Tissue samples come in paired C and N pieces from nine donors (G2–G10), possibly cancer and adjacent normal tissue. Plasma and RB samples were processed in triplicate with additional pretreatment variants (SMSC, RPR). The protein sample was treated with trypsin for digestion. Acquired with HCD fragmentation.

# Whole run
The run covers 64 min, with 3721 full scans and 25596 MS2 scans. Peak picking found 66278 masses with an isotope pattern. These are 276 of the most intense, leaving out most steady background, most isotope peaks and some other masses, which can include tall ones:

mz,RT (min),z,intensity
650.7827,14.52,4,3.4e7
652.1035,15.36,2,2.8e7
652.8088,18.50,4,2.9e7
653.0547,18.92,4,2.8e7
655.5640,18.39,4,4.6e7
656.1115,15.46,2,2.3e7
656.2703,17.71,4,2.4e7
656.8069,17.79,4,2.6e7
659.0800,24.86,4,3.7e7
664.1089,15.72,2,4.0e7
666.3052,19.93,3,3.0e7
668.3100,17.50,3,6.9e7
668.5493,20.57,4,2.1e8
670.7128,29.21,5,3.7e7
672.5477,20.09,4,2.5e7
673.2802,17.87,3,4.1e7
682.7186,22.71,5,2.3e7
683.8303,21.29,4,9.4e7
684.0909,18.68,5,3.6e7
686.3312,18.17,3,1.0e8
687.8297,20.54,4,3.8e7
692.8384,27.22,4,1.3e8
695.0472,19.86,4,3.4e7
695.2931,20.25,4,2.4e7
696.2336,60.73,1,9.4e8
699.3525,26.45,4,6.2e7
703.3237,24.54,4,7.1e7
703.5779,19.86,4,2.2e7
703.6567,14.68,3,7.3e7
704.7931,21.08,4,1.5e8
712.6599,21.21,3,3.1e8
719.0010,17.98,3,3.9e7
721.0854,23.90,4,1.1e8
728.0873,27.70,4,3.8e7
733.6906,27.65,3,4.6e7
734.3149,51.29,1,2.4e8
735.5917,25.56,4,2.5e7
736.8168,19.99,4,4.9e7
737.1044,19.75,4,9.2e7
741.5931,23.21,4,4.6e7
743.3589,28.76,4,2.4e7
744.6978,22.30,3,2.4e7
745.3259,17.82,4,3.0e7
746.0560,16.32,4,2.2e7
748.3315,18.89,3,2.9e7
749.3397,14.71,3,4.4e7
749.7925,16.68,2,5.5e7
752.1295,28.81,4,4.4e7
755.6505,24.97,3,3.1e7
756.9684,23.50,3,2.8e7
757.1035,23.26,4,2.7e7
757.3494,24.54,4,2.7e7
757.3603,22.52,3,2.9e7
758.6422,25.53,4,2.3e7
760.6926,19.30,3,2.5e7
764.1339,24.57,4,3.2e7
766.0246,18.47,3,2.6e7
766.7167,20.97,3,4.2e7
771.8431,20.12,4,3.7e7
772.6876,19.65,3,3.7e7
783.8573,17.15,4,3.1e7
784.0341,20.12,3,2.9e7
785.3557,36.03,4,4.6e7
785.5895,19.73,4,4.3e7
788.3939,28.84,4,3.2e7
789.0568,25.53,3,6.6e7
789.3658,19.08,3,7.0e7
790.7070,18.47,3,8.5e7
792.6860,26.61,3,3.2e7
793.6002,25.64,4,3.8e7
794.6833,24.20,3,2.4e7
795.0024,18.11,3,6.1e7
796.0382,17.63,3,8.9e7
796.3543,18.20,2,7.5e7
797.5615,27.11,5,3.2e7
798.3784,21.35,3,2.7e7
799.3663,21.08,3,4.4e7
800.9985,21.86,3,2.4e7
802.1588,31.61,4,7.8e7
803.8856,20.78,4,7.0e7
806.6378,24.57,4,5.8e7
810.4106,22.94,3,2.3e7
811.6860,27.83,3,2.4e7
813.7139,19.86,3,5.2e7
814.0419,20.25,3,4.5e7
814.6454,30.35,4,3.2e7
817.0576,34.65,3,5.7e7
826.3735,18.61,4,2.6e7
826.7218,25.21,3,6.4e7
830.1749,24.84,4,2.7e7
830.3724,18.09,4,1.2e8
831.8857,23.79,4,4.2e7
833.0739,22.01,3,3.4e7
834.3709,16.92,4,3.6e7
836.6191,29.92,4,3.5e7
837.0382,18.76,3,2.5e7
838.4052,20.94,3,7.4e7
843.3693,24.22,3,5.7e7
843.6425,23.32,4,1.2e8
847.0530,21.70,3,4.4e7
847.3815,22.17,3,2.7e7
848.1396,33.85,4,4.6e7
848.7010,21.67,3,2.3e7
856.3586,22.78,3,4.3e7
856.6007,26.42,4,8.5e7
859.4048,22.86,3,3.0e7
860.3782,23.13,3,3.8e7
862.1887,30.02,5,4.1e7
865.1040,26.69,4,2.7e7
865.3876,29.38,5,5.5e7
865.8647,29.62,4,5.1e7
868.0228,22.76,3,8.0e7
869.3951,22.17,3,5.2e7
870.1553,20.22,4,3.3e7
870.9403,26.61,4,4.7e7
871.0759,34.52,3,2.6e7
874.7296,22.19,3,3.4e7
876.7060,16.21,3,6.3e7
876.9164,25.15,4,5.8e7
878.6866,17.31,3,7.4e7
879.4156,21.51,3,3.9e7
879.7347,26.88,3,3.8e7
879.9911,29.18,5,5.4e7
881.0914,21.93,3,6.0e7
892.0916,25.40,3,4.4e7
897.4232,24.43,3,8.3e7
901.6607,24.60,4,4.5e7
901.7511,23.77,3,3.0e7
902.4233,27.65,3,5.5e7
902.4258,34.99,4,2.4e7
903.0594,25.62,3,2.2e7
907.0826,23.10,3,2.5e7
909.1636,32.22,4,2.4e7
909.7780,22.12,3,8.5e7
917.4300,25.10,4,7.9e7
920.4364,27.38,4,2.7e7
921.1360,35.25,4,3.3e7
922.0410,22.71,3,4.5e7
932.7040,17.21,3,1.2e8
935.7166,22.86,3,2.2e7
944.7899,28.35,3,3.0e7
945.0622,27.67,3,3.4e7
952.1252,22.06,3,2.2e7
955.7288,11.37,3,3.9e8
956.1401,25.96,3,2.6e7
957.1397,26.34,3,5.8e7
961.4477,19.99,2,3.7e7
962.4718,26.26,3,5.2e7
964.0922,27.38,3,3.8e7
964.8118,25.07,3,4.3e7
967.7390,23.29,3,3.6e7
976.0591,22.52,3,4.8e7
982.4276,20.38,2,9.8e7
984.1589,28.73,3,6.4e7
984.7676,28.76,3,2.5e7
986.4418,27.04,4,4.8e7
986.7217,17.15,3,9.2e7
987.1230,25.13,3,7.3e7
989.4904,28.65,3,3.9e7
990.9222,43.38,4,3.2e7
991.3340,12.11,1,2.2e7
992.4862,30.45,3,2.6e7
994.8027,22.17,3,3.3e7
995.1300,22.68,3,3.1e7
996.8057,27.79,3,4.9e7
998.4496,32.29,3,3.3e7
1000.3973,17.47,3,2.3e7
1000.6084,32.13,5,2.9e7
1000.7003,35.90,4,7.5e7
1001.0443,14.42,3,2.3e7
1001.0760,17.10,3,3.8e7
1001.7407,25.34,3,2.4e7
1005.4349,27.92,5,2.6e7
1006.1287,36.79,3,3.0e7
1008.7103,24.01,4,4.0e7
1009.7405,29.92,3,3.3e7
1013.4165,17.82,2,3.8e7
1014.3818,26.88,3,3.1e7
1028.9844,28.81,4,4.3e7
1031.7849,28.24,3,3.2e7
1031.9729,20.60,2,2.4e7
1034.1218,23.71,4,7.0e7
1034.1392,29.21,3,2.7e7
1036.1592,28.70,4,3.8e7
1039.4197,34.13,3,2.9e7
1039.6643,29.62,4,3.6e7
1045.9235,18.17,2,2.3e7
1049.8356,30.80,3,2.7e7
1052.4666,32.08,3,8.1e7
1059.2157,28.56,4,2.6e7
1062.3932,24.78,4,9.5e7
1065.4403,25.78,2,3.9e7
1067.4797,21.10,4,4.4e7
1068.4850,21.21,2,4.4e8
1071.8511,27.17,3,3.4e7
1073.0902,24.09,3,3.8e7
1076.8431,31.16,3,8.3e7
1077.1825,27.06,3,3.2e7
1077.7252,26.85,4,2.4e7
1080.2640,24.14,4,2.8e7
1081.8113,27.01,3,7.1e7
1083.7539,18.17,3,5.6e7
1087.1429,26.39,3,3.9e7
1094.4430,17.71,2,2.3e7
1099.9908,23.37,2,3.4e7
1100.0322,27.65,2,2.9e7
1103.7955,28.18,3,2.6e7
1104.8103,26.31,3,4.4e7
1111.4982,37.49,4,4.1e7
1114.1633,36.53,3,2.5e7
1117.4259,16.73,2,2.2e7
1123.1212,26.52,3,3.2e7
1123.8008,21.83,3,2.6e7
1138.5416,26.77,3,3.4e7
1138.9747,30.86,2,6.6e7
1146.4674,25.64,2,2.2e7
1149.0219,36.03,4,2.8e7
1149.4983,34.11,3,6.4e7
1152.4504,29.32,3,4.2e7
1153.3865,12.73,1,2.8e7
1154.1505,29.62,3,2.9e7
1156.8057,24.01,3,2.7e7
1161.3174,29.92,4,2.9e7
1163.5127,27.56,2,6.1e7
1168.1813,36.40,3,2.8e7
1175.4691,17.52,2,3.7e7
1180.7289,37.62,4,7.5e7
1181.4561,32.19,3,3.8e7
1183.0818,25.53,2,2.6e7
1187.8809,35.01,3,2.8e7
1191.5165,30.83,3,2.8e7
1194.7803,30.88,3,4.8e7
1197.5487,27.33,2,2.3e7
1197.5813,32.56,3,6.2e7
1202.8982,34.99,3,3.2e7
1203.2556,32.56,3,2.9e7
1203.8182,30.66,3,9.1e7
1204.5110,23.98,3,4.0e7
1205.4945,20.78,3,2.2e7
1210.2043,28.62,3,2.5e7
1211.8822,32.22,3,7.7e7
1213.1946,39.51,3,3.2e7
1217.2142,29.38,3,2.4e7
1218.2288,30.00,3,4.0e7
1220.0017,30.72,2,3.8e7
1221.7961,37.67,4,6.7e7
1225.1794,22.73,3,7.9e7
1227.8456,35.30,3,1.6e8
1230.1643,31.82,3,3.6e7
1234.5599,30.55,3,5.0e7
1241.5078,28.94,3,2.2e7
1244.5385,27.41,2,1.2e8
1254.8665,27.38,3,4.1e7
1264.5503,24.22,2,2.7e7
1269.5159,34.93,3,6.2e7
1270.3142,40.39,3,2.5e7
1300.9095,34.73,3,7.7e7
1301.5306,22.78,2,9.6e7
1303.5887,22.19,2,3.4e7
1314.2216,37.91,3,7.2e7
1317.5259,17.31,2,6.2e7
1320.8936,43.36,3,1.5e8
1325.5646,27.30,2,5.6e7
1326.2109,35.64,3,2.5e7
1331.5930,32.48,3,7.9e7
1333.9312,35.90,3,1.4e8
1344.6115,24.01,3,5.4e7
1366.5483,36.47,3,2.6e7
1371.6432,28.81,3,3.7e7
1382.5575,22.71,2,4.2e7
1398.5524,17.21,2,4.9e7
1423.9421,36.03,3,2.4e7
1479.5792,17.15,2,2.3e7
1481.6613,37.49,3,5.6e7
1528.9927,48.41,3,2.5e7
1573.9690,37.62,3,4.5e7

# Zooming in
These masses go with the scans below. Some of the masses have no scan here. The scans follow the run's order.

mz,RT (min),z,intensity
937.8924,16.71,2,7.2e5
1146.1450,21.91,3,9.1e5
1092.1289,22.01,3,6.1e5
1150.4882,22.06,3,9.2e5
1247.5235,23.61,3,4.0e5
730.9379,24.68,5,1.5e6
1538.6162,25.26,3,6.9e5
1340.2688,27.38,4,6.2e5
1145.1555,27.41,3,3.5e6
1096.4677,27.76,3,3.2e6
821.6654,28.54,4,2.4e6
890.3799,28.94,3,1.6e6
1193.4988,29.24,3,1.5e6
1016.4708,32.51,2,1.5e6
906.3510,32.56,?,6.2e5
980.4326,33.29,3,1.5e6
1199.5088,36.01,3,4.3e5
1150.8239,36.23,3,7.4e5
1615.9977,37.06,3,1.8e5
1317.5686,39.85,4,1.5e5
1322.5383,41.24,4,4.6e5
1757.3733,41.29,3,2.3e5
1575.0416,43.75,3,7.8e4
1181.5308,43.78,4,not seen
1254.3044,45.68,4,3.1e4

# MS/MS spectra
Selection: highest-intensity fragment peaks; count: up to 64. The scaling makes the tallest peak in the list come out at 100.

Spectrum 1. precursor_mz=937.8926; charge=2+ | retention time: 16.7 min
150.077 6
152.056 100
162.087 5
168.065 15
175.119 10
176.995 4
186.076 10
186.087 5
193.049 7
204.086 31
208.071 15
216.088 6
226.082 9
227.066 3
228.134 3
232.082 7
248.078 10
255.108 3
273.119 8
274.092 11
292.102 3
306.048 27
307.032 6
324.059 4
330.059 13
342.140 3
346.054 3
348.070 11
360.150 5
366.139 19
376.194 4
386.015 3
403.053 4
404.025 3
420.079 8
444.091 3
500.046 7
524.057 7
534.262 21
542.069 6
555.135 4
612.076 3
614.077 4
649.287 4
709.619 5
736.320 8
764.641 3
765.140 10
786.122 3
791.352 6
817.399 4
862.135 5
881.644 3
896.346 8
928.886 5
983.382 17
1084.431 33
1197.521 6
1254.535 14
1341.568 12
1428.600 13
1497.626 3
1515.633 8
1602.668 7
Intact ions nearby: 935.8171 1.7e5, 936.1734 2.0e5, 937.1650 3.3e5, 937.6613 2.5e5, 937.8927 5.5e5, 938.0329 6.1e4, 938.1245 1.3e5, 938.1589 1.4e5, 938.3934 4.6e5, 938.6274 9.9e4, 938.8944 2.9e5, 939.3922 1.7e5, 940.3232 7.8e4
Assignment: SGQSSSSGITSC(cam)SDGTSNR
Confidence in the match: confident
Also possible: -
Explained peaks:
ion	m/z
y1	175.119
y3	376.194
y5	534.262
y6	649.287
y7	736.320
y8	896.346
y9	983.382
y10	1084.431
y11	1197.521
y12	1254.535
y13	1341.568
y14	1428.600
y15	1515.633
y16	1602.668
b3	273.119
b4	360.150
b9	791.352
y15-H2O	1497.626
b3-H2O	255.108
b4-H2O	342.140
parent-H2O(2+)	928.886

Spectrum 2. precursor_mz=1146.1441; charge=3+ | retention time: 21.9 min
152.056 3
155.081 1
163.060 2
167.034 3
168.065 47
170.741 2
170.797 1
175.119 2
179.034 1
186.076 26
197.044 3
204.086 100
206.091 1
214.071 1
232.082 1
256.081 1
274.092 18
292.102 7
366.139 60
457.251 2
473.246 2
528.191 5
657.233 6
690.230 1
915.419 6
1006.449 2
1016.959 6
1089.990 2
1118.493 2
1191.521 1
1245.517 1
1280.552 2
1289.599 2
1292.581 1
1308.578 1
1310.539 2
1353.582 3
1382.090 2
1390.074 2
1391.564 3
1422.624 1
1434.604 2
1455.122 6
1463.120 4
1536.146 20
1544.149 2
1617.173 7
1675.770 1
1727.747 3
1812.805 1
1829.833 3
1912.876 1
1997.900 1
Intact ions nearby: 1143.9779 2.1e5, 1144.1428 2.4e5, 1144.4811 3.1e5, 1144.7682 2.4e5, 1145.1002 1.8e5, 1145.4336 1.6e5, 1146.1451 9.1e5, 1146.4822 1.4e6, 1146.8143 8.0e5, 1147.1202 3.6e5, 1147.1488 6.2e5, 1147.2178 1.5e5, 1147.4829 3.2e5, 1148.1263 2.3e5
Assignment: GPPGVNGTQGFQGC(cam)PGQR carrying about 1623 Da of N-glycan of unsettled composition
Confidence in the match: fairly confident
Also possible: -
Explained peaks:
ion	m/z
y1	175.119
y4	457.251
y9	1006.449
y12	1292.581
b2	155.081
oxonium HexNAc-2H2O	168.065
oxonium HexNAc-H2O	186.076
oxonium HexNAc	204.086
oxonium HexHexNAc	366.139
oxonium Hex2HexNAc	528.191
Y3(2+)	1191.521
Y5(2+)	1353.582

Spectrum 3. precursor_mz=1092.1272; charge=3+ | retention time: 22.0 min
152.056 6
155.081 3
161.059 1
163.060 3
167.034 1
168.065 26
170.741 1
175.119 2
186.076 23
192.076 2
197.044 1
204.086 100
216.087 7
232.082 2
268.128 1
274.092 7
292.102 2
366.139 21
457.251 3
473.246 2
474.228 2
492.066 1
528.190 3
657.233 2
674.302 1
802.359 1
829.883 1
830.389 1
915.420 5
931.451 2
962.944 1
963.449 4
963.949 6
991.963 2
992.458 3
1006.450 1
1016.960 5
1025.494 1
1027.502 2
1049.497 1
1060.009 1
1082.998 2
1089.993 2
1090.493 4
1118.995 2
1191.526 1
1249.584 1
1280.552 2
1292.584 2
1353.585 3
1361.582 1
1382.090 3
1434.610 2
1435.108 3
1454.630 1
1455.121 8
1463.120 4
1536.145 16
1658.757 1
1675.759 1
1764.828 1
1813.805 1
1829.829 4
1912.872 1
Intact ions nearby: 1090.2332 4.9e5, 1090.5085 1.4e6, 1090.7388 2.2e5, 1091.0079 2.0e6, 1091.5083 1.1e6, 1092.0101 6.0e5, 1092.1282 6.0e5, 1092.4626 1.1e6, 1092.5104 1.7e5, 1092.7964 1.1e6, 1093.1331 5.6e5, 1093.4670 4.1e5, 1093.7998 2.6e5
Assignment: GPPGVNGTQGFQGC(cam)PGQR, glycosylated (about 1461 Da of glycan, composition uncertain)
Confidence in the match: fairly confident
Also possible: -
Explained peaks:
ion	m/z
y1	175.119
y4	457.251
y6	674.302
y7	802.359
y9	1006.450
y12	1292.584
y16(2+)	830.389
b2	155.081
oxonium HexNAc-2H2O	168.065
oxonium HexNAc-H2O	186.076
oxonium HexNAc	204.086
oxonium HexHexNAc	366.139
oxonium Hex2HexNAc	528.190
Y3(2+)	1191.526
Y5(2+)	1353.585

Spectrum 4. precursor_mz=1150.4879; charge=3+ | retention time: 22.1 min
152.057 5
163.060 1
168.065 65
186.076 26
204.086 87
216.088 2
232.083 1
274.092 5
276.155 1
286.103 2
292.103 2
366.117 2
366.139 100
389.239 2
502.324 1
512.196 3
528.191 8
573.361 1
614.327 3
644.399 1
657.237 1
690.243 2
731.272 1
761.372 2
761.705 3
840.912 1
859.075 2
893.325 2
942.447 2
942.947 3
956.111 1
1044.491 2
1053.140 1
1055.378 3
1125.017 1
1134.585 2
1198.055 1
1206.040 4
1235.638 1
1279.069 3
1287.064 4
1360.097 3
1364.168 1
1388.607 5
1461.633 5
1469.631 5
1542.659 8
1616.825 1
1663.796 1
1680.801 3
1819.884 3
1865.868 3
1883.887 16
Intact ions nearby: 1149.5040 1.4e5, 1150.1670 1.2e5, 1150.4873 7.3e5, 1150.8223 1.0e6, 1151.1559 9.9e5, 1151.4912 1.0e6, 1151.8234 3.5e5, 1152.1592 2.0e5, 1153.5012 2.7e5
Assignment: ETNTTSQM(ox)QAALLEK carrying about 1769 Da of N-glycan of unsettled composition
Confidence in the match: fairly confident
Also possible: -
Explained peaks:
ion	m/z
y2	276.155
y3	389.239
y4	502.324
y5	573.361
y6	644.399
y10	1134.585
y11	1235.638
oxonium HexNAc-2H2O	168.065
oxonium HexNAc-H2O	186.076
oxonium HexNAc	204.086
oxonium HexHexNAc	366.139
oxonium HexHexNAcFuc	512.196
oxonium Hex2HexNAc	528.191
Y0(2+)	840.912
Y1(2+)	942.447
Y3(2+)	1125.017
Y4(2+)	1206.040
Y5(2+)	1287.064
Y0	1680.801
Y1	1883.887
Y1(2+) isotope	942.947

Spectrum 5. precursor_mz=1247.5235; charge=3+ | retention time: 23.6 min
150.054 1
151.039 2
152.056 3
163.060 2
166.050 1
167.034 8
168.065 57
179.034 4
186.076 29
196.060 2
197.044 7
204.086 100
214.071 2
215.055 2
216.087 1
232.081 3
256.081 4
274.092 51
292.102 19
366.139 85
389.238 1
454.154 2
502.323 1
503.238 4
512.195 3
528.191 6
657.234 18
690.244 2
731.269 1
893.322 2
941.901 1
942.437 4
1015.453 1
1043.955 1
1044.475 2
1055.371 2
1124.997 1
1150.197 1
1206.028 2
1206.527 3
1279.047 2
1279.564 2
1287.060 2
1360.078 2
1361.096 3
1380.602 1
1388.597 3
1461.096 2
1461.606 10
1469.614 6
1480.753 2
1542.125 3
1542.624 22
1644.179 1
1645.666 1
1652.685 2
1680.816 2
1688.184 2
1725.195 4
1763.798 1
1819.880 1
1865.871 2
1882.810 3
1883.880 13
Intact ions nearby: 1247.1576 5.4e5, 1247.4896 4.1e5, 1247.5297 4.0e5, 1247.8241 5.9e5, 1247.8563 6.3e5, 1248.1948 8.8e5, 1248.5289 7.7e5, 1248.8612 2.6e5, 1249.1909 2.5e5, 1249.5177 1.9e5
Assignment: no peptide assigned

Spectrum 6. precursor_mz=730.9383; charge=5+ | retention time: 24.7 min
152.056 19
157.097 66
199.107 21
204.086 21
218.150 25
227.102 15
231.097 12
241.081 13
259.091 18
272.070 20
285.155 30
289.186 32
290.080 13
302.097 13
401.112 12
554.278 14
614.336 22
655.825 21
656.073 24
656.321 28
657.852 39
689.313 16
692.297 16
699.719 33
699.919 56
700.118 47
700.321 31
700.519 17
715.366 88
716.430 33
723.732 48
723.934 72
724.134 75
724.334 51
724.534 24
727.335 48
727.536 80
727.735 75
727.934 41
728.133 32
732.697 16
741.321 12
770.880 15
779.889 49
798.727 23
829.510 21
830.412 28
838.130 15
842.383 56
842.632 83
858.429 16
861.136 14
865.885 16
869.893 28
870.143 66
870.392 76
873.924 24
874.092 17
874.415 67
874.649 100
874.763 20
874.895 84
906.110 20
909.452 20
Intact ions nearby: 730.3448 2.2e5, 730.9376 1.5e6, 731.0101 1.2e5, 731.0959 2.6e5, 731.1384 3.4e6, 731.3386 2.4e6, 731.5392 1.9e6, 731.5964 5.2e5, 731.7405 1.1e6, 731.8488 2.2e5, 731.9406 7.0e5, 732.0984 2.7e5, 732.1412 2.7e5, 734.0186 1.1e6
Assignment: GVQC(cam)EEEEEEKKDSGVASTEDSSSSHITAAAIAAK
Confidence in the match: tentative
Also possible: GVQC(cam)EEEEEEKKDSGVASTEDSSSSHITAAALAAK - tentative
Leucine and isoleucine cannot be told apart here.
Explained peaks under the best match:
ion	m/z
y2	218.150
y3	289.186
y8	716.430
y9	829.510
y13(2+)	614.336
y14(2+)	657.852
y15(2+)	715.366
y16(2+)	779.889
y17(2+)	830.412
y18(2+)	873.924
y19(2+)	909.452
y33(5+)	699.719
b2	157.097
b3	285.155
b20(3+)	741.321
y16-H2O(2+)	770.880
parent-H2O(5+)	727.335
parent-NH3(5+)	727.536
y33(5+) isotope	699.919
y33(5+) 2nd isotope	700.118
y33(5+) 3rd isotope	700.321
parent-NH3(5+) isotope	727.735
parent-NH3(5+) 2nd isotope	727.934
parent-NH3(5+) 3rd isotope	728.133

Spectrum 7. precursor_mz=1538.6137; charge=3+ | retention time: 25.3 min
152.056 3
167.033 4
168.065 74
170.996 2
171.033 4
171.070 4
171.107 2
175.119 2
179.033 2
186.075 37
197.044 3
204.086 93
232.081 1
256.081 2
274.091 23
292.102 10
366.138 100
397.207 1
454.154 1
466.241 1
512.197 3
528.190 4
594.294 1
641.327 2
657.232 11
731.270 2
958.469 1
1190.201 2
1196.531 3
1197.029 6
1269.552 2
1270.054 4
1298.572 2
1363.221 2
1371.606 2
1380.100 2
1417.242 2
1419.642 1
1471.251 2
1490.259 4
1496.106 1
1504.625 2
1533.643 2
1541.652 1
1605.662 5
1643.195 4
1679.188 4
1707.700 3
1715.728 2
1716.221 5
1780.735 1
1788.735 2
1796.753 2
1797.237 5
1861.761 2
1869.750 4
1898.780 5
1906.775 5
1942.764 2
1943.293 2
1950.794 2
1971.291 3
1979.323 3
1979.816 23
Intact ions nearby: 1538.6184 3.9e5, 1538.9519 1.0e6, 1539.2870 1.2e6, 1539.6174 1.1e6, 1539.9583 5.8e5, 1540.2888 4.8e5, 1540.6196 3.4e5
Assignment: no confident match

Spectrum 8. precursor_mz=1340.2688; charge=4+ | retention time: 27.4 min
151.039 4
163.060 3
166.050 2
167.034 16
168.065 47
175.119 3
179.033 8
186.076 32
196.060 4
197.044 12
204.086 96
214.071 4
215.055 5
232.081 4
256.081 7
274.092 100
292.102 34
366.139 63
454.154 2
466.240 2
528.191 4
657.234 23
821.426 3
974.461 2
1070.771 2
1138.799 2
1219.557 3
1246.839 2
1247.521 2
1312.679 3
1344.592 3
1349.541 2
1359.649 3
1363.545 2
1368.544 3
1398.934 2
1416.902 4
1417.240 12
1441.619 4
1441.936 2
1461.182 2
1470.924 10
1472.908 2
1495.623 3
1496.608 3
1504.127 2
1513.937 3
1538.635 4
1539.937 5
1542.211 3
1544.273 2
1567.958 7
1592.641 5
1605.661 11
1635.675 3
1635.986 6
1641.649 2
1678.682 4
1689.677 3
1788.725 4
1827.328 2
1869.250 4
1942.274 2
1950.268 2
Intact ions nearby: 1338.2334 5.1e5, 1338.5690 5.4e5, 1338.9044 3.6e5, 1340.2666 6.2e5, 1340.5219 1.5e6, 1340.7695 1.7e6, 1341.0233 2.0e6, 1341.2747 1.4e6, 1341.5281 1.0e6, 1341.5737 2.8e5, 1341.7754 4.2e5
Assignment: unidentified

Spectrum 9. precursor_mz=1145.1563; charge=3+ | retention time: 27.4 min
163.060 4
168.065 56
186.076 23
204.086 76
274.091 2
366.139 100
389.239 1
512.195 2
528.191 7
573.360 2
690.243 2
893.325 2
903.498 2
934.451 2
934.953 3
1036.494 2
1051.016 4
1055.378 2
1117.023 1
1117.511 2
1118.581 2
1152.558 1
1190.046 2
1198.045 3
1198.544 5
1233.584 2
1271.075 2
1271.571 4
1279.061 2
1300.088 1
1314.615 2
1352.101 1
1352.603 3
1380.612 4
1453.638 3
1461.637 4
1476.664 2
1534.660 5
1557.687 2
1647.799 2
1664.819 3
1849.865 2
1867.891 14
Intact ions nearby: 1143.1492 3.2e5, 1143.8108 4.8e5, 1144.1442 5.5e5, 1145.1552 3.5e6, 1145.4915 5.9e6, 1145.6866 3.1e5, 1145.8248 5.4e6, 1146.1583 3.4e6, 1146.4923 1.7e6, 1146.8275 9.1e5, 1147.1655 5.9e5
Assignment: ETN(HexNAc4Hex5Fuc1)TTSQMQAALLEK
Confidence in the match: fairly confident
Also possible: -
Explained peaks:
ion	m/z
y3	389.239
y5	573.360
y8	903.498
y10	1118.581
oxonium HexNAc-2H2O	168.065
oxonium HexNAc-H2O	186.076
oxonium HexNAc	204.086
oxonium HexHexNAc	366.139
oxonium HexHexNAcFuc	512.195
oxonium Hex2HexNAc	528.191
Y1(2+)	934.451
Y3(2+)	1117.023
Y4(2+)	1198.045
Y5(2+)	1279.061
Y0	1664.819
Y1	1867.891
Y1(2+) isotope	934.953
Y4(2+) isotope	1198.544

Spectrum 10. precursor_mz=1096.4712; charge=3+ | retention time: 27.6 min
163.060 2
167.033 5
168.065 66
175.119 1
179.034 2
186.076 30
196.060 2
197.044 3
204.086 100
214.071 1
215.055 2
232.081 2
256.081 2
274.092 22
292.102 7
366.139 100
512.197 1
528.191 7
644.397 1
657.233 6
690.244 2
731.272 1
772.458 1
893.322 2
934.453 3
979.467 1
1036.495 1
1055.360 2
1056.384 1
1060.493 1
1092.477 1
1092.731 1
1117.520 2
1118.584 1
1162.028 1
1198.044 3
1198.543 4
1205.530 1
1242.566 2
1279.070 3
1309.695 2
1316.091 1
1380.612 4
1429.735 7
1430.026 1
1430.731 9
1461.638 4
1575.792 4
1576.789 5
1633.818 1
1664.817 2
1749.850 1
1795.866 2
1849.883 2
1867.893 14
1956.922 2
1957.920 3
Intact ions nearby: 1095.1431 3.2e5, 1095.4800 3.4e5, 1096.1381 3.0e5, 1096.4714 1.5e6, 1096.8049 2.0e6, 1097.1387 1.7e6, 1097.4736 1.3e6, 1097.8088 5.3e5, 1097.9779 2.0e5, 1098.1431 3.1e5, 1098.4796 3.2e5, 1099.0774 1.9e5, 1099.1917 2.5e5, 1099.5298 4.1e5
Assignment: ETNTTSQMQAALLEK, glycosylated (about 1623 Da of glycan, composition uncertain)
Confidence in the match: fairly confident
Also possible: -
Explained peaks:
ion	m/z
y6	644.397
y7	772.458
y10	1118.584
b10	1092.477
oxonium HexNAc-2H2O	168.065
oxonium HexNAc-H2O	186.076
oxonium HexNAc	204.086
oxonium HexHexNAc	366.139
oxonium Hex2HexNAc	528.191
Y1(2+)	934.453
Y4(2+)	1198.044
Y5(2+)	1279.070
Y0	1664.817
Y1	1867.893
Y4(2+) isotope	1198.543

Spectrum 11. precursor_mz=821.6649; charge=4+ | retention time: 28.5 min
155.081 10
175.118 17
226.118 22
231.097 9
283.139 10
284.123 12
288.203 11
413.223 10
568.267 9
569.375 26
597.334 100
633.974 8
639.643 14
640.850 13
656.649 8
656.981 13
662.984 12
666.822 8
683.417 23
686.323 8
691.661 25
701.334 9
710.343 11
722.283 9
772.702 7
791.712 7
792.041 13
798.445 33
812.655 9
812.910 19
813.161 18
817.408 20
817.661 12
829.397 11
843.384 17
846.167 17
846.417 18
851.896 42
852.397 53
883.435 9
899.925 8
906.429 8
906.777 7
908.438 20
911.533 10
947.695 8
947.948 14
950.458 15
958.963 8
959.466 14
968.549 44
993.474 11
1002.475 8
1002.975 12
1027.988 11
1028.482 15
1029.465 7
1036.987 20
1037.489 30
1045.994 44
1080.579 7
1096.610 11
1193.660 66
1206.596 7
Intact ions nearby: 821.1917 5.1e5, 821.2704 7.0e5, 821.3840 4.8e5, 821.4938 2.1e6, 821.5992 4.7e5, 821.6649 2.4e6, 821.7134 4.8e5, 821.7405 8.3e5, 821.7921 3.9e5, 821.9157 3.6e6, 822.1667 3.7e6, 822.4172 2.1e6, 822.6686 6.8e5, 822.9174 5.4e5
Assignment: QRQPPGTQQSHSSPGEITSSPQGLDNPALLR
Confidence in the match: confident
Also possible: -
Explained peaks:
ion	m/z
y1	175.118
y2	288.203
y5	569.375
y6	683.417
y7	798.445
y8	911.533
y9	968.549
y10	1096.610
y11	1193.660
y11(2+)	597.334
y12(2+)	640.850
b3	413.223
b12(2+)	666.822
b13(2+)	710.343
b16(2+)	851.896
b16(3+)	568.267
b17(2+)	908.438
b18(2+)	958.963
b18(3+)	639.643
b19(2+)	1002.475
b20(2+)	1045.994
b22(3+)	772.702
b23(3+)	791.712
b24(3+)	829.397
b13-H2O(2+)	701.334
b16-NH3(2+)	843.384
b17-NH3(2+)	899.925
b19-H2O(2+)	993.474
b20-H2O(2+)	1036.987
b20-NH3(2+)	1037.489
parent-NH3(4+)	817.408
int PG	155.081
int QP	226.118
int PQG	283.139
int PGE	284.123
b23(3+) isotope	792.041
parent-NH3(4+) isotope	817.661
b16(2+) isotope	852.397
b18(2+) isotope	959.466
b19(2+) isotope	1002.975

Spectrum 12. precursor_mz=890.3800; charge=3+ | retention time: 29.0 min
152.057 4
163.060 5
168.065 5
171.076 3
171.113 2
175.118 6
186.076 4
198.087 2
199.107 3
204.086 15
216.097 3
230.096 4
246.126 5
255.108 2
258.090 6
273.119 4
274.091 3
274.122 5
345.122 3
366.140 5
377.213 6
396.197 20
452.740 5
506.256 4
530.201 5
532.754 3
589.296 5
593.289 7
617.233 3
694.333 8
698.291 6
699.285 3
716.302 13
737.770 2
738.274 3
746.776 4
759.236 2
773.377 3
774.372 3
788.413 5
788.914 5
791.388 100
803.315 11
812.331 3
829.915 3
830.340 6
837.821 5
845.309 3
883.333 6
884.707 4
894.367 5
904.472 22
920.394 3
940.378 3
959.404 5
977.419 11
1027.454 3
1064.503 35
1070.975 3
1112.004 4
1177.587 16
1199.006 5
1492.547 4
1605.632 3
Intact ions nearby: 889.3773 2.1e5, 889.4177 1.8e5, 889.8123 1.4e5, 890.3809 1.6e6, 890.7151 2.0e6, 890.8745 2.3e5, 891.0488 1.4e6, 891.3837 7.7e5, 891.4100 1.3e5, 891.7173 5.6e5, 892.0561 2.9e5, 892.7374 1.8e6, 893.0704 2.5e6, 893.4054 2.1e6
Assignment: GTNPC(cam)SVNN(deam)GDC(cam)SQLC(cam)LPTSETTR
Confidence in the match: fairly confident
Also possible: -
Explained peaks:
ion	m/z
y1	175.118
y3	377.213
y4	506.256
y5	593.289
y6	694.333
y7	791.388
y7(2+)	396.197
y8	904.472
y8(2+)	452.740
y9	1064.503
y9(2+)	532.754
y10	1177.587
y10(2+)	589.296
y16(2+)	920.394
y17(2+)	977.419
y21(2+)	1199.006
b3	273.119
b5	530.201
b6	617.233
b7	716.302
b8	830.340
b14	1492.547
b15	1605.632
y7-H2O	773.377
b3-H2O	255.108
b7-H2O	698.291
b8-H2O	812.331
parent-NH3(3+)	884.707
int PT-CO	171.113
int TN-H2O	198.087
int PT	199.107
int TN	216.097
int PC(cam)-CO	230.096
int LC(cam)-CO	246.126
int PC(cam)	258.090
int LC(cam)	274.122
int PC(cam)S	345.122

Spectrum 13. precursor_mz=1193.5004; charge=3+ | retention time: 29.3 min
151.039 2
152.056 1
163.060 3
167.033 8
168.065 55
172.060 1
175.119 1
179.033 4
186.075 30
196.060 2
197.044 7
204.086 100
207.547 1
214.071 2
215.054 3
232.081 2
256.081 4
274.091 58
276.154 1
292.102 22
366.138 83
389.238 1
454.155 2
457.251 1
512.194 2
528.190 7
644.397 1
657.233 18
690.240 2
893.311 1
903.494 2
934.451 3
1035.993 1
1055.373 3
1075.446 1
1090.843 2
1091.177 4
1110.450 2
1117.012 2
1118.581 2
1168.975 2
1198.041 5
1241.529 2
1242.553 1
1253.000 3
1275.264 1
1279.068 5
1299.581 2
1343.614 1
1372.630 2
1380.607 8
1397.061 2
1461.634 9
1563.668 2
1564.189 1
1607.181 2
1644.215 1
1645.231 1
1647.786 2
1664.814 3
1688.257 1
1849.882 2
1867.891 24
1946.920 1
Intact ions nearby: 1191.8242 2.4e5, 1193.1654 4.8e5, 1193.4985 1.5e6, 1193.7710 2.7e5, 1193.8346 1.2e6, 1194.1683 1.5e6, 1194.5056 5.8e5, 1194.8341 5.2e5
Assignment: ETNTTSQMQAALLEK carrying about 1914 Da of N-glycan of unsettled composition
Confidence in the match: fairly confident
Also possible: -
Explained peaks:
ion	m/z
y2	276.154
y3	389.238
y6	644.397
y8	903.494
y10	1118.581
b13-NH3	1372.630
oxonium HexNAc-2H2O	168.065
oxonium HexNAc-H2O	186.075
oxonium HexNAc	204.086
oxonium NeuAc-H2O	274.091
oxonium NeuAc	292.102
oxonium HexHexNAc	366.138
oxonium Hex2HexNAc	528.190
oxonium HexHexNAcNeuAc	657.233
Y1(2+)	934.451
Y2(2+)	1035.993
Y3(2+)	1117.012
Y4(2+)	1198.041
Y5(2+)	1279.068
Y0	1664.814
Y1	1867.891

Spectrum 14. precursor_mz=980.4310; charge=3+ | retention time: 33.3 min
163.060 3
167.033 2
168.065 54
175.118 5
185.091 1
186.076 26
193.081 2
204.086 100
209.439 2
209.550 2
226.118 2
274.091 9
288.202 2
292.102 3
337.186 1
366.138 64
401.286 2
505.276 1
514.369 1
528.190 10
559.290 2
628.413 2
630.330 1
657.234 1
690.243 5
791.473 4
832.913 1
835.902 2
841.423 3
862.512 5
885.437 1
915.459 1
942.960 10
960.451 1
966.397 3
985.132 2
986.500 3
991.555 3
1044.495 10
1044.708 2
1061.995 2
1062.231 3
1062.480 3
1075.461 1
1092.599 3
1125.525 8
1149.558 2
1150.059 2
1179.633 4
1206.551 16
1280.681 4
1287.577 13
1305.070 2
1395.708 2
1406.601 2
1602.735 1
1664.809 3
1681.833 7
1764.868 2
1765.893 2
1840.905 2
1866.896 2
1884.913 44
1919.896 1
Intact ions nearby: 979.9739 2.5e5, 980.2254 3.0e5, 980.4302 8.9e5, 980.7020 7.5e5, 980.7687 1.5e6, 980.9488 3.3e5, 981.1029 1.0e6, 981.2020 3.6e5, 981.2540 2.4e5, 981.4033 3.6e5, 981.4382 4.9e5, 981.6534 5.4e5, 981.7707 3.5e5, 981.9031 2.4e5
Assignment: TANDTSTEAYNLLLR, glycosylated (about 1257 Da of glycan, composition uncertain)
Confidence in the match: fairly confident
Also possible: -
Explained peaks:
ion	m/z
y1	175.118
y2	288.202
y3	401.286
y4	514.369
y5	628.413
y6	791.473
y7	862.512
y8	991.555
y9	1092.599
y10	1179.633
y11	1280.681
y12	1395.708
oxonium HexNAc-2H2O	168.065
oxonium HexNAc-H2O	186.076
oxonium HexNAc	204.086
oxonium HexHexNAc	366.138
oxonium Hex2HexNAc	528.190
Y0(2+)	841.423
Y1(2+)	942.960
Y2(2+)	1044.495
Y3(2+)	1125.525
Y4(2+)	1206.551
Y5(2+)	1287.577
Y0	1681.833
Y1	1884.913

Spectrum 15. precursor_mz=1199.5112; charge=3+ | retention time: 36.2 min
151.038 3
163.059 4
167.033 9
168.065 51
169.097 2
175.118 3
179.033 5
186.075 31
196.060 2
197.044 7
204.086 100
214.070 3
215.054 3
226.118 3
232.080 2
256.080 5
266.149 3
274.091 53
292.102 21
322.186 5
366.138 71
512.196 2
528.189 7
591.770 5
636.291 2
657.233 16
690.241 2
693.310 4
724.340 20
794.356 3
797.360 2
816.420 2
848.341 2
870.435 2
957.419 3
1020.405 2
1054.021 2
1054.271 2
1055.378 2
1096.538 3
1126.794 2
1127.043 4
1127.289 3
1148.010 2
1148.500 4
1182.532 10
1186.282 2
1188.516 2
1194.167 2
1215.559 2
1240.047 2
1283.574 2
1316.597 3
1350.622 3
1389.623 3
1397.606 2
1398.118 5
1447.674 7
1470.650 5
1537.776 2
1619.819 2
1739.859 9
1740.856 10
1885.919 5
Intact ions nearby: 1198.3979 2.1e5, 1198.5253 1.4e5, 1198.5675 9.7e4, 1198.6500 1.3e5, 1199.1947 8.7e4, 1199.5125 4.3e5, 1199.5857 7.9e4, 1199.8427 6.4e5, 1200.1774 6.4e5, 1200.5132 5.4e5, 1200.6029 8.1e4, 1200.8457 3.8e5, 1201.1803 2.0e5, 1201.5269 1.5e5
Assignment: VQN(HexNAc4Hex5Fuc1NeuAc1)VSVLSIC(cam)DFR
Confidence in the match: fairly confident
Also possible: -
Explained peaks:
ion	m/z
y1	175.118
y2	322.186
y6	797.360
y9	1096.538
y5-NH3	693.310
oxonium HexNAc-2H2O	168.065
oxonium HexNAc-H2O	186.075
oxonium HexNAc	204.086
oxonium NeuAc-H2O	274.091
oxonium NeuAc	292.102
oxonium HexHexNAc	366.138
oxonium HexHexNAcFuc	512.196
oxonium Hex2HexNAc	528.189
oxonium HexHexNAcNeuAc	657.233
Y1(2+)	870.435
Y1	1739.859
Y1+Fuc	1885.919
Y1 isotope	1740.856

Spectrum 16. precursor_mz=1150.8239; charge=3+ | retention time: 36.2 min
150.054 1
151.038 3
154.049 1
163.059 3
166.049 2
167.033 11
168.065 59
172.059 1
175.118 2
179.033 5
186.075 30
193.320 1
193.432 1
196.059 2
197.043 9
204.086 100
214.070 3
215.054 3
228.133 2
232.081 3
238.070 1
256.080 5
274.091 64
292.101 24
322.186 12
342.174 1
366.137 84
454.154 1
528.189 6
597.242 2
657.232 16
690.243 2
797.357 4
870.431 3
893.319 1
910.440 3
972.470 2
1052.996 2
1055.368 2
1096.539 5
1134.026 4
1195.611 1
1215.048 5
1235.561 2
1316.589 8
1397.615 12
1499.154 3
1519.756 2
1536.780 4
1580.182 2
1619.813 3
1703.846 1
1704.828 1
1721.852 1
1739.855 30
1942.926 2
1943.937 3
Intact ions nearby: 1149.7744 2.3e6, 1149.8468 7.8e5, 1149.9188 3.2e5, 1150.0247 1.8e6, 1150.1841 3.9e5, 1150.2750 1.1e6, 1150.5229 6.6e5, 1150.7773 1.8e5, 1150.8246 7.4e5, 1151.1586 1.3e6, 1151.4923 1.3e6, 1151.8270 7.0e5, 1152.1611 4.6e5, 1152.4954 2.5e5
Assignment: VQN(HexNAc4Hex5NeuAc1)VSVLSIC(cam)DFR
Confidence in the match: fairly confident
Also possible: -
Explained peaks:
ion	m/z
y1	175.118
y2	322.186
y4	597.242
y6	797.357
y7	910.440
y9	1096.539
y10	1195.611
b2	228.133
b3	342.174
oxonium HexNAc-2H2O	168.065
oxonium HexNAc-H2O	186.075
oxonium HexNAc	204.086
oxonium NeuAc-H2O	274.091
oxonium NeuAc	292.101
oxonium HexHexNAc	366.137
oxonium Hex2HexNAc	528.189
oxonium HexHexNAcNeuAc	657.232
Y1(2+)	870.431
Y3(2+)	1052.996
Y4(2+)	1134.026
Y5(2+)	1215.048
Y0	1536.780
Y1	1739.855
Y2	1942.926
Y2 isotope	1943.937

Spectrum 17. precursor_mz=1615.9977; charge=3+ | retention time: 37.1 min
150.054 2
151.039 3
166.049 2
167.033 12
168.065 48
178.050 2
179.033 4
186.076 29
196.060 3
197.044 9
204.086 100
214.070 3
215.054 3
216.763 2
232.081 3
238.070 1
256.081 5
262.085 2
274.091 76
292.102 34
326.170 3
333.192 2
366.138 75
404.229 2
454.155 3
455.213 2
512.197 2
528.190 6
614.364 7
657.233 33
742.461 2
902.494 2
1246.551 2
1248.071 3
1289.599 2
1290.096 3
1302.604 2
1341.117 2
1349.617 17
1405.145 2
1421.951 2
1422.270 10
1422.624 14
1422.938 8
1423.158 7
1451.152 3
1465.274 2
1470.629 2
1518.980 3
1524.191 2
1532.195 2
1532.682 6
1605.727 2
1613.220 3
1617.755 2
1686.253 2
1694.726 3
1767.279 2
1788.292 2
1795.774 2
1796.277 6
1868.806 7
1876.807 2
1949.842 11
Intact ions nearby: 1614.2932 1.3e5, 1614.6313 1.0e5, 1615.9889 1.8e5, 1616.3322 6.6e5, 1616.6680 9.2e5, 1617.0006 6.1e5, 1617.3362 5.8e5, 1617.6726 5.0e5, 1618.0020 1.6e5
Assignment: TC(cam)PLDEFQC(cam)N(HexNAc4Hex5Fuc1NeuAc2)NTLC(cam)KPLAWK
Confidence in the match: fairly confident
Also possible: -
Explained peaks:
ion	m/z
y2	333.192
y3	404.229
y5	614.364
y6	742.461
y7	902.494
b2	262.085
oxonium HexNAc-2H2O	168.065
oxonium HexNAc-H2O	186.076
oxonium HexNAc	204.086
oxonium NeuAc-H2O	274.091
oxonium NeuAc	292.102
oxonium HexHexNAc	366.138
oxonium HexHexNAcFuc	512.197
oxonium Hex2HexNAc	528.190
oxonium HexHexNAcNeuAc	657.233
Y0(2+)	1248.071
Y1(2+)	1349.617
Y2(2+)	1451.152
Y2+Fuc(2+)	1524.191
Y3(2+)	1532.195
Y4(2+)	1613.220
int PLD	326.170
int PLDE	455.213

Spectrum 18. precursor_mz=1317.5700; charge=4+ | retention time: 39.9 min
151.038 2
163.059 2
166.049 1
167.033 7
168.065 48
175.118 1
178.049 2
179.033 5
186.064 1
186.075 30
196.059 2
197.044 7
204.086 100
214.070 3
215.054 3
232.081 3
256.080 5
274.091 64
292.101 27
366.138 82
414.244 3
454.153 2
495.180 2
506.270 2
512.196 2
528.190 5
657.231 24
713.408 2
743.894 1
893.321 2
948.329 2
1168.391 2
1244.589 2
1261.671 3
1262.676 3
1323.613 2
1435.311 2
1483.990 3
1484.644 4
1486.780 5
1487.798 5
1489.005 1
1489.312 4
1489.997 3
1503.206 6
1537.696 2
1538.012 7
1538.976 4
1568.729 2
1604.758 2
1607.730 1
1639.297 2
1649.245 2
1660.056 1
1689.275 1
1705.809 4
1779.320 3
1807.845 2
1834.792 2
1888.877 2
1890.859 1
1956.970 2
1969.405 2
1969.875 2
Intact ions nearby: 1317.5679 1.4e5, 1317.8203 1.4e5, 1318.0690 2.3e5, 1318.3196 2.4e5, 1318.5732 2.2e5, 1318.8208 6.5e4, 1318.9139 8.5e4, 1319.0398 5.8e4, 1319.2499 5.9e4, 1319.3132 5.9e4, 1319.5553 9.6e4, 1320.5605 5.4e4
Assignment: no confident match

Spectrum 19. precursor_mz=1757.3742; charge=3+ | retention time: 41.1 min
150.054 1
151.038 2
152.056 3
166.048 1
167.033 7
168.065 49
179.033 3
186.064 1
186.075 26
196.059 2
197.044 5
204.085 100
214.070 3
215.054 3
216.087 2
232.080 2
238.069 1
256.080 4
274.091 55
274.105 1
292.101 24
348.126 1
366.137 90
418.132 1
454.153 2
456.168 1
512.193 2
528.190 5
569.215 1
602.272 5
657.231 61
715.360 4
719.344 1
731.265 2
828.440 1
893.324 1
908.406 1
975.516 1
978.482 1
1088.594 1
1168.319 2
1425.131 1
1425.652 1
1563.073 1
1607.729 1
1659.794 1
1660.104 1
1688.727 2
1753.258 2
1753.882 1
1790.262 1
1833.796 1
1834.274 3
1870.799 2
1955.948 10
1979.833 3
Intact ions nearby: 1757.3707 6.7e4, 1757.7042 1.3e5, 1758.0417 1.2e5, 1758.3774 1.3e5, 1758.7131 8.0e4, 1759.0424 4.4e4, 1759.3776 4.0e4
Assignment: not identified

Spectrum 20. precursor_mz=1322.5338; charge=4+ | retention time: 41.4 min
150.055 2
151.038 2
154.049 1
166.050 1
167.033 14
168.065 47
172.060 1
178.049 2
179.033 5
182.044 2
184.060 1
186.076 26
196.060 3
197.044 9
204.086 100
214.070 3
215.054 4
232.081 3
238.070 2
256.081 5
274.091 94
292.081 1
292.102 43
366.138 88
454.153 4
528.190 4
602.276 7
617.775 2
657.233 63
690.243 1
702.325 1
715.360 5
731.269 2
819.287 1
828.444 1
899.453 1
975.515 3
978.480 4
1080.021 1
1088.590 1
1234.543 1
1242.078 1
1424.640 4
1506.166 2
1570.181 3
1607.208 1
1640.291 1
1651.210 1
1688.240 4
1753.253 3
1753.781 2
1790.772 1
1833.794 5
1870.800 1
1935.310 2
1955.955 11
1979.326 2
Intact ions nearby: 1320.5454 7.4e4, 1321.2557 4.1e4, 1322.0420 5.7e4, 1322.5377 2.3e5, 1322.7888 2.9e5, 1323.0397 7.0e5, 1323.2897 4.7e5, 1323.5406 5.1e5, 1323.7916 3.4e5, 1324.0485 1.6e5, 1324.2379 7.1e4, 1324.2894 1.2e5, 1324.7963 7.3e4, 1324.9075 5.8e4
Assignment: YTGNASALFILPDQDK, glycosylated (about 3534 Da of glycan, composition uncertain)
Confidence in the match: fairly confident
Also possible: -
Explained peaks:
ion	m/z
y5	602.276
y6	715.360
y7	828.444
y8	975.515
y9	1088.590
oxonium HexNAc-2H2O	168.065
oxonium HexNAc-H2O	186.076
oxonium HexNAc	204.086
oxonium NeuAc-H2O	274.091
oxonium NeuAc	292.102
oxonium HexHexNAc	366.138
oxonium Hex2HexNAc	528.190
oxonium HexHexNAcNeuAc	657.233
Y1(2+)	978.480
Y2(2+)	1080.021
Y4(2+)	1242.078
Y1	1955.955

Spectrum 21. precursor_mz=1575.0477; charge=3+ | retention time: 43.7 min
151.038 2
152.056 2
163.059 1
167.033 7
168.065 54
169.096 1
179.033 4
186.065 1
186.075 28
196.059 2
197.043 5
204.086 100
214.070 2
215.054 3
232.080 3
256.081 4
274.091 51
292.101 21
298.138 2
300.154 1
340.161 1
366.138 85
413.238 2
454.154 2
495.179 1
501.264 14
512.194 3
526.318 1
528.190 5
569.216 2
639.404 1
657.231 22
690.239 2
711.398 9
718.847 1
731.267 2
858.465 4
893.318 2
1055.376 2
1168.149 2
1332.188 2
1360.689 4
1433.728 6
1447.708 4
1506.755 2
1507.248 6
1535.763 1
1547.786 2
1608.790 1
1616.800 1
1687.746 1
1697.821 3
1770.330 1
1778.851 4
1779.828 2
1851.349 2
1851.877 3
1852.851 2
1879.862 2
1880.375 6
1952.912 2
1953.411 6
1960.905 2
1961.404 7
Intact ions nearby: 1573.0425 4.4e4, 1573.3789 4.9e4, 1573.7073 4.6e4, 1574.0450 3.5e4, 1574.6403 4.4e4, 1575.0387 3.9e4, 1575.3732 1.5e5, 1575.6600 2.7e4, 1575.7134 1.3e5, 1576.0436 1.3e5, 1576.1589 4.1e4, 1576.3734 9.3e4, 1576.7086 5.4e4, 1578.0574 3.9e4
Assignment: LEGLLLGYGSN(HexNAc4Hex5Fuc1NeuAc1)VSPNQYFPLPAEGK
Confidence in the match: fairly confident
Also possible: -
Explained peaks:
ion	m/z
y5	501.264
y7	711.398
y8	858.465
y12	1360.689
y13	1447.708
b3	300.154
b4	413.238
b5	526.318
b6	639.404
oxonium HexNAc-2H2O	168.065
oxonium HexNAc-H2O	186.075
oxonium HexNAc	204.086
oxonium NeuAc-H2O	274.091
oxonium NeuAc	292.101
oxonium HexHexNAc	366.138
oxonium HexHexNAcFuc	512.194
oxonium Hex2HexNAc	528.190
oxonium HexHexNAcNeuAc	657.231
Y0(2+)	1332.188
Y1(2+)	1433.728
Y1+Fuc(2+)	1506.755
int PA	169.096
int PAE	298.138
int PNQ	340.161
Y1+Fuc(2+) isotope	1507.248

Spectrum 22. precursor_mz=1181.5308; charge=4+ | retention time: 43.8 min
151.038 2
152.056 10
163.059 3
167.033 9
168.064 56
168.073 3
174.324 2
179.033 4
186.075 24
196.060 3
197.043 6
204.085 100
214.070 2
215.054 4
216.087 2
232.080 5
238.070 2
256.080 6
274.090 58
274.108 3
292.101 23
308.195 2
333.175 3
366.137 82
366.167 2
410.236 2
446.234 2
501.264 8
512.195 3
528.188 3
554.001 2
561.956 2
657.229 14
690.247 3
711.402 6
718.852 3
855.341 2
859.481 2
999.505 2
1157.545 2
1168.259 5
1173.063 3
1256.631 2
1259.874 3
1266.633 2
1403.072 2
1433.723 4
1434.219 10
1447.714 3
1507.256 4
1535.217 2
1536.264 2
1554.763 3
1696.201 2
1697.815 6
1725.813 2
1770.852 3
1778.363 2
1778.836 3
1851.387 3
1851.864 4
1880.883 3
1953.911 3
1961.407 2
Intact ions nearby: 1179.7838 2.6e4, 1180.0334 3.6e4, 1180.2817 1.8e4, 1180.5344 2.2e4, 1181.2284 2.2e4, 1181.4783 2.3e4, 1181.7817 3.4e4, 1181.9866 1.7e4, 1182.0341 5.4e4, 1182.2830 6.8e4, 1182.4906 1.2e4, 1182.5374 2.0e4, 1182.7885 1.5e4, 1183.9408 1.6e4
Assignment: unknown

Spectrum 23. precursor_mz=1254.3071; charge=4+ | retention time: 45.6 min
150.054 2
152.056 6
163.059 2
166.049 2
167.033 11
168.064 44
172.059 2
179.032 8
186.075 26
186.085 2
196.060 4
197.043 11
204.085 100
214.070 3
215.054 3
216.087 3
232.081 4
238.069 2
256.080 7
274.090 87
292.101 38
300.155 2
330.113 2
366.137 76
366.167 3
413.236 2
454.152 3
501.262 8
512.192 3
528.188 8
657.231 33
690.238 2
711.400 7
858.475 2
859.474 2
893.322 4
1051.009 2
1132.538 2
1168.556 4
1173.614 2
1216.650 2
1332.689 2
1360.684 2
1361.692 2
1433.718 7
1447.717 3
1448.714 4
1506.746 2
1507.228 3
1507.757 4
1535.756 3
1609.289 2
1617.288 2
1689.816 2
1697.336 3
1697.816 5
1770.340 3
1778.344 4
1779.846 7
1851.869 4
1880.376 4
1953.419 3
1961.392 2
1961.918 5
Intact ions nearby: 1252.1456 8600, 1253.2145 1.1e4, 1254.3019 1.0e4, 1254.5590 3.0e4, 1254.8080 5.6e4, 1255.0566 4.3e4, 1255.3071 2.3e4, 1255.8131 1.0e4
Assignment: LEGLLLGYGSN(HexNAc4Hex5Fuc1NeuAc2)VSPNQYFPLPAEGK
Confidence in the match: fairly confident
Also possible: -
Explained peaks:
ion	m/z
y5	501.262
y7	711.400
y8	858.475
y12	1360.684
y13	1447.717
b3	300.155
b4	413.236
b12	1216.650
y22-H2O(2+)	1173.614
oxonium HexNAc-2H2O	168.064
oxonium HexNAc-H2O	186.075
oxonium HexNAc	204.085
oxonium NeuAc-H2O	274.090
oxonium NeuAc	292.101
oxonium HexHexNAc	366.137
oxonium HexHexNAcFuc	512.192
oxonium Hex2HexNAc	528.188
oxonium HexHexNAcNeuAc	657.231
Y1(2+)	1433.718
Y1+Fuc(2+)	1506.746
Y5(2+)	1778.344
y8 isotope	859.474
y12 isotope	1361.692
y13 isotope	1448.714

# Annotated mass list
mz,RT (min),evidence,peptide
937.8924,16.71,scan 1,SGQSSSSGITSC(cam)SDGTSNR
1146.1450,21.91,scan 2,GPPGVNGTQGFQGC(cam)PGQR carrying about 1623 Da of N-glycan of unsettled composition
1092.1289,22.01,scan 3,"GPPGVNGTQGFQGC(cam)PGQR with an N-glycan of about 1461 Da, composition not settled"
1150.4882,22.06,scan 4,"ETNTTSQM(ox)QAALLEK, glycosylated (about 1769 Da of glycan, composition uncertain)"
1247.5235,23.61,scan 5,unlabelled
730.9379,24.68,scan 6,GVQC(cam)EEEEEEKKDSGVASTEDSSSSHITAAAIAAK (I or L uncertain)
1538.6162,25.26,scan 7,unlabelled
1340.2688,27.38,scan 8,unlabelled
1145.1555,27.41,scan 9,ETN(HexNAc4Hex5Fuc1)TTSQMQAALLEK
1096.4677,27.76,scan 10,ETNTTSQMQAALLEK plus an N-glycan near 1623 Da; its composition is open
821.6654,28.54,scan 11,QRQPPGTQQSHSSPGEITSSPQGLDNPALLR
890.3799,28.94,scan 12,GTNPC(cam)SVNN(deam)GDC(cam)SQLC(cam)LPTSETTR
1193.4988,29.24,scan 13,"ETNTTSQMQAALLEK, glycosylated (about 1914 Da of glycan, composition uncertain)"
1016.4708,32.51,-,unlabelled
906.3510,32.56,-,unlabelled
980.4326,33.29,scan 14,TANDTSTEAYNLLLR plus an N-glycan near 1257 Da; its composition is open
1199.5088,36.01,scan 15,VQN(HexNAc4Hex5Fuc1NeuAc1)VSVLSIC(cam)DFR
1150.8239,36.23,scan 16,VQN(HexNAc4Hex5NeuAc1)VSVLSIC(cam)DFR
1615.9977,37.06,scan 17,TC(cam)PLDEFQC(cam)N(HexNAc4Hex5Fuc1NeuAc2)NTLC(cam)KPLAWK
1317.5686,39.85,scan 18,unlabelled
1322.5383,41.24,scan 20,YTGNASALFILPDQDK plus an N-glycan near 3534 Da; its composition is open
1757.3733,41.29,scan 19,unlabelled
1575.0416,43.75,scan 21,LEGLLLGYGSN(HexNAc4Hex5Fuc1NeuAc1)VSPNQYFPLPAEGK
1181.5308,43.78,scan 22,unlabelled
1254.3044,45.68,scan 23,LEGLLLGYGSN(HexNAc4Hex5Fuc1NeuAc2)VSPNQYFPLPAEGK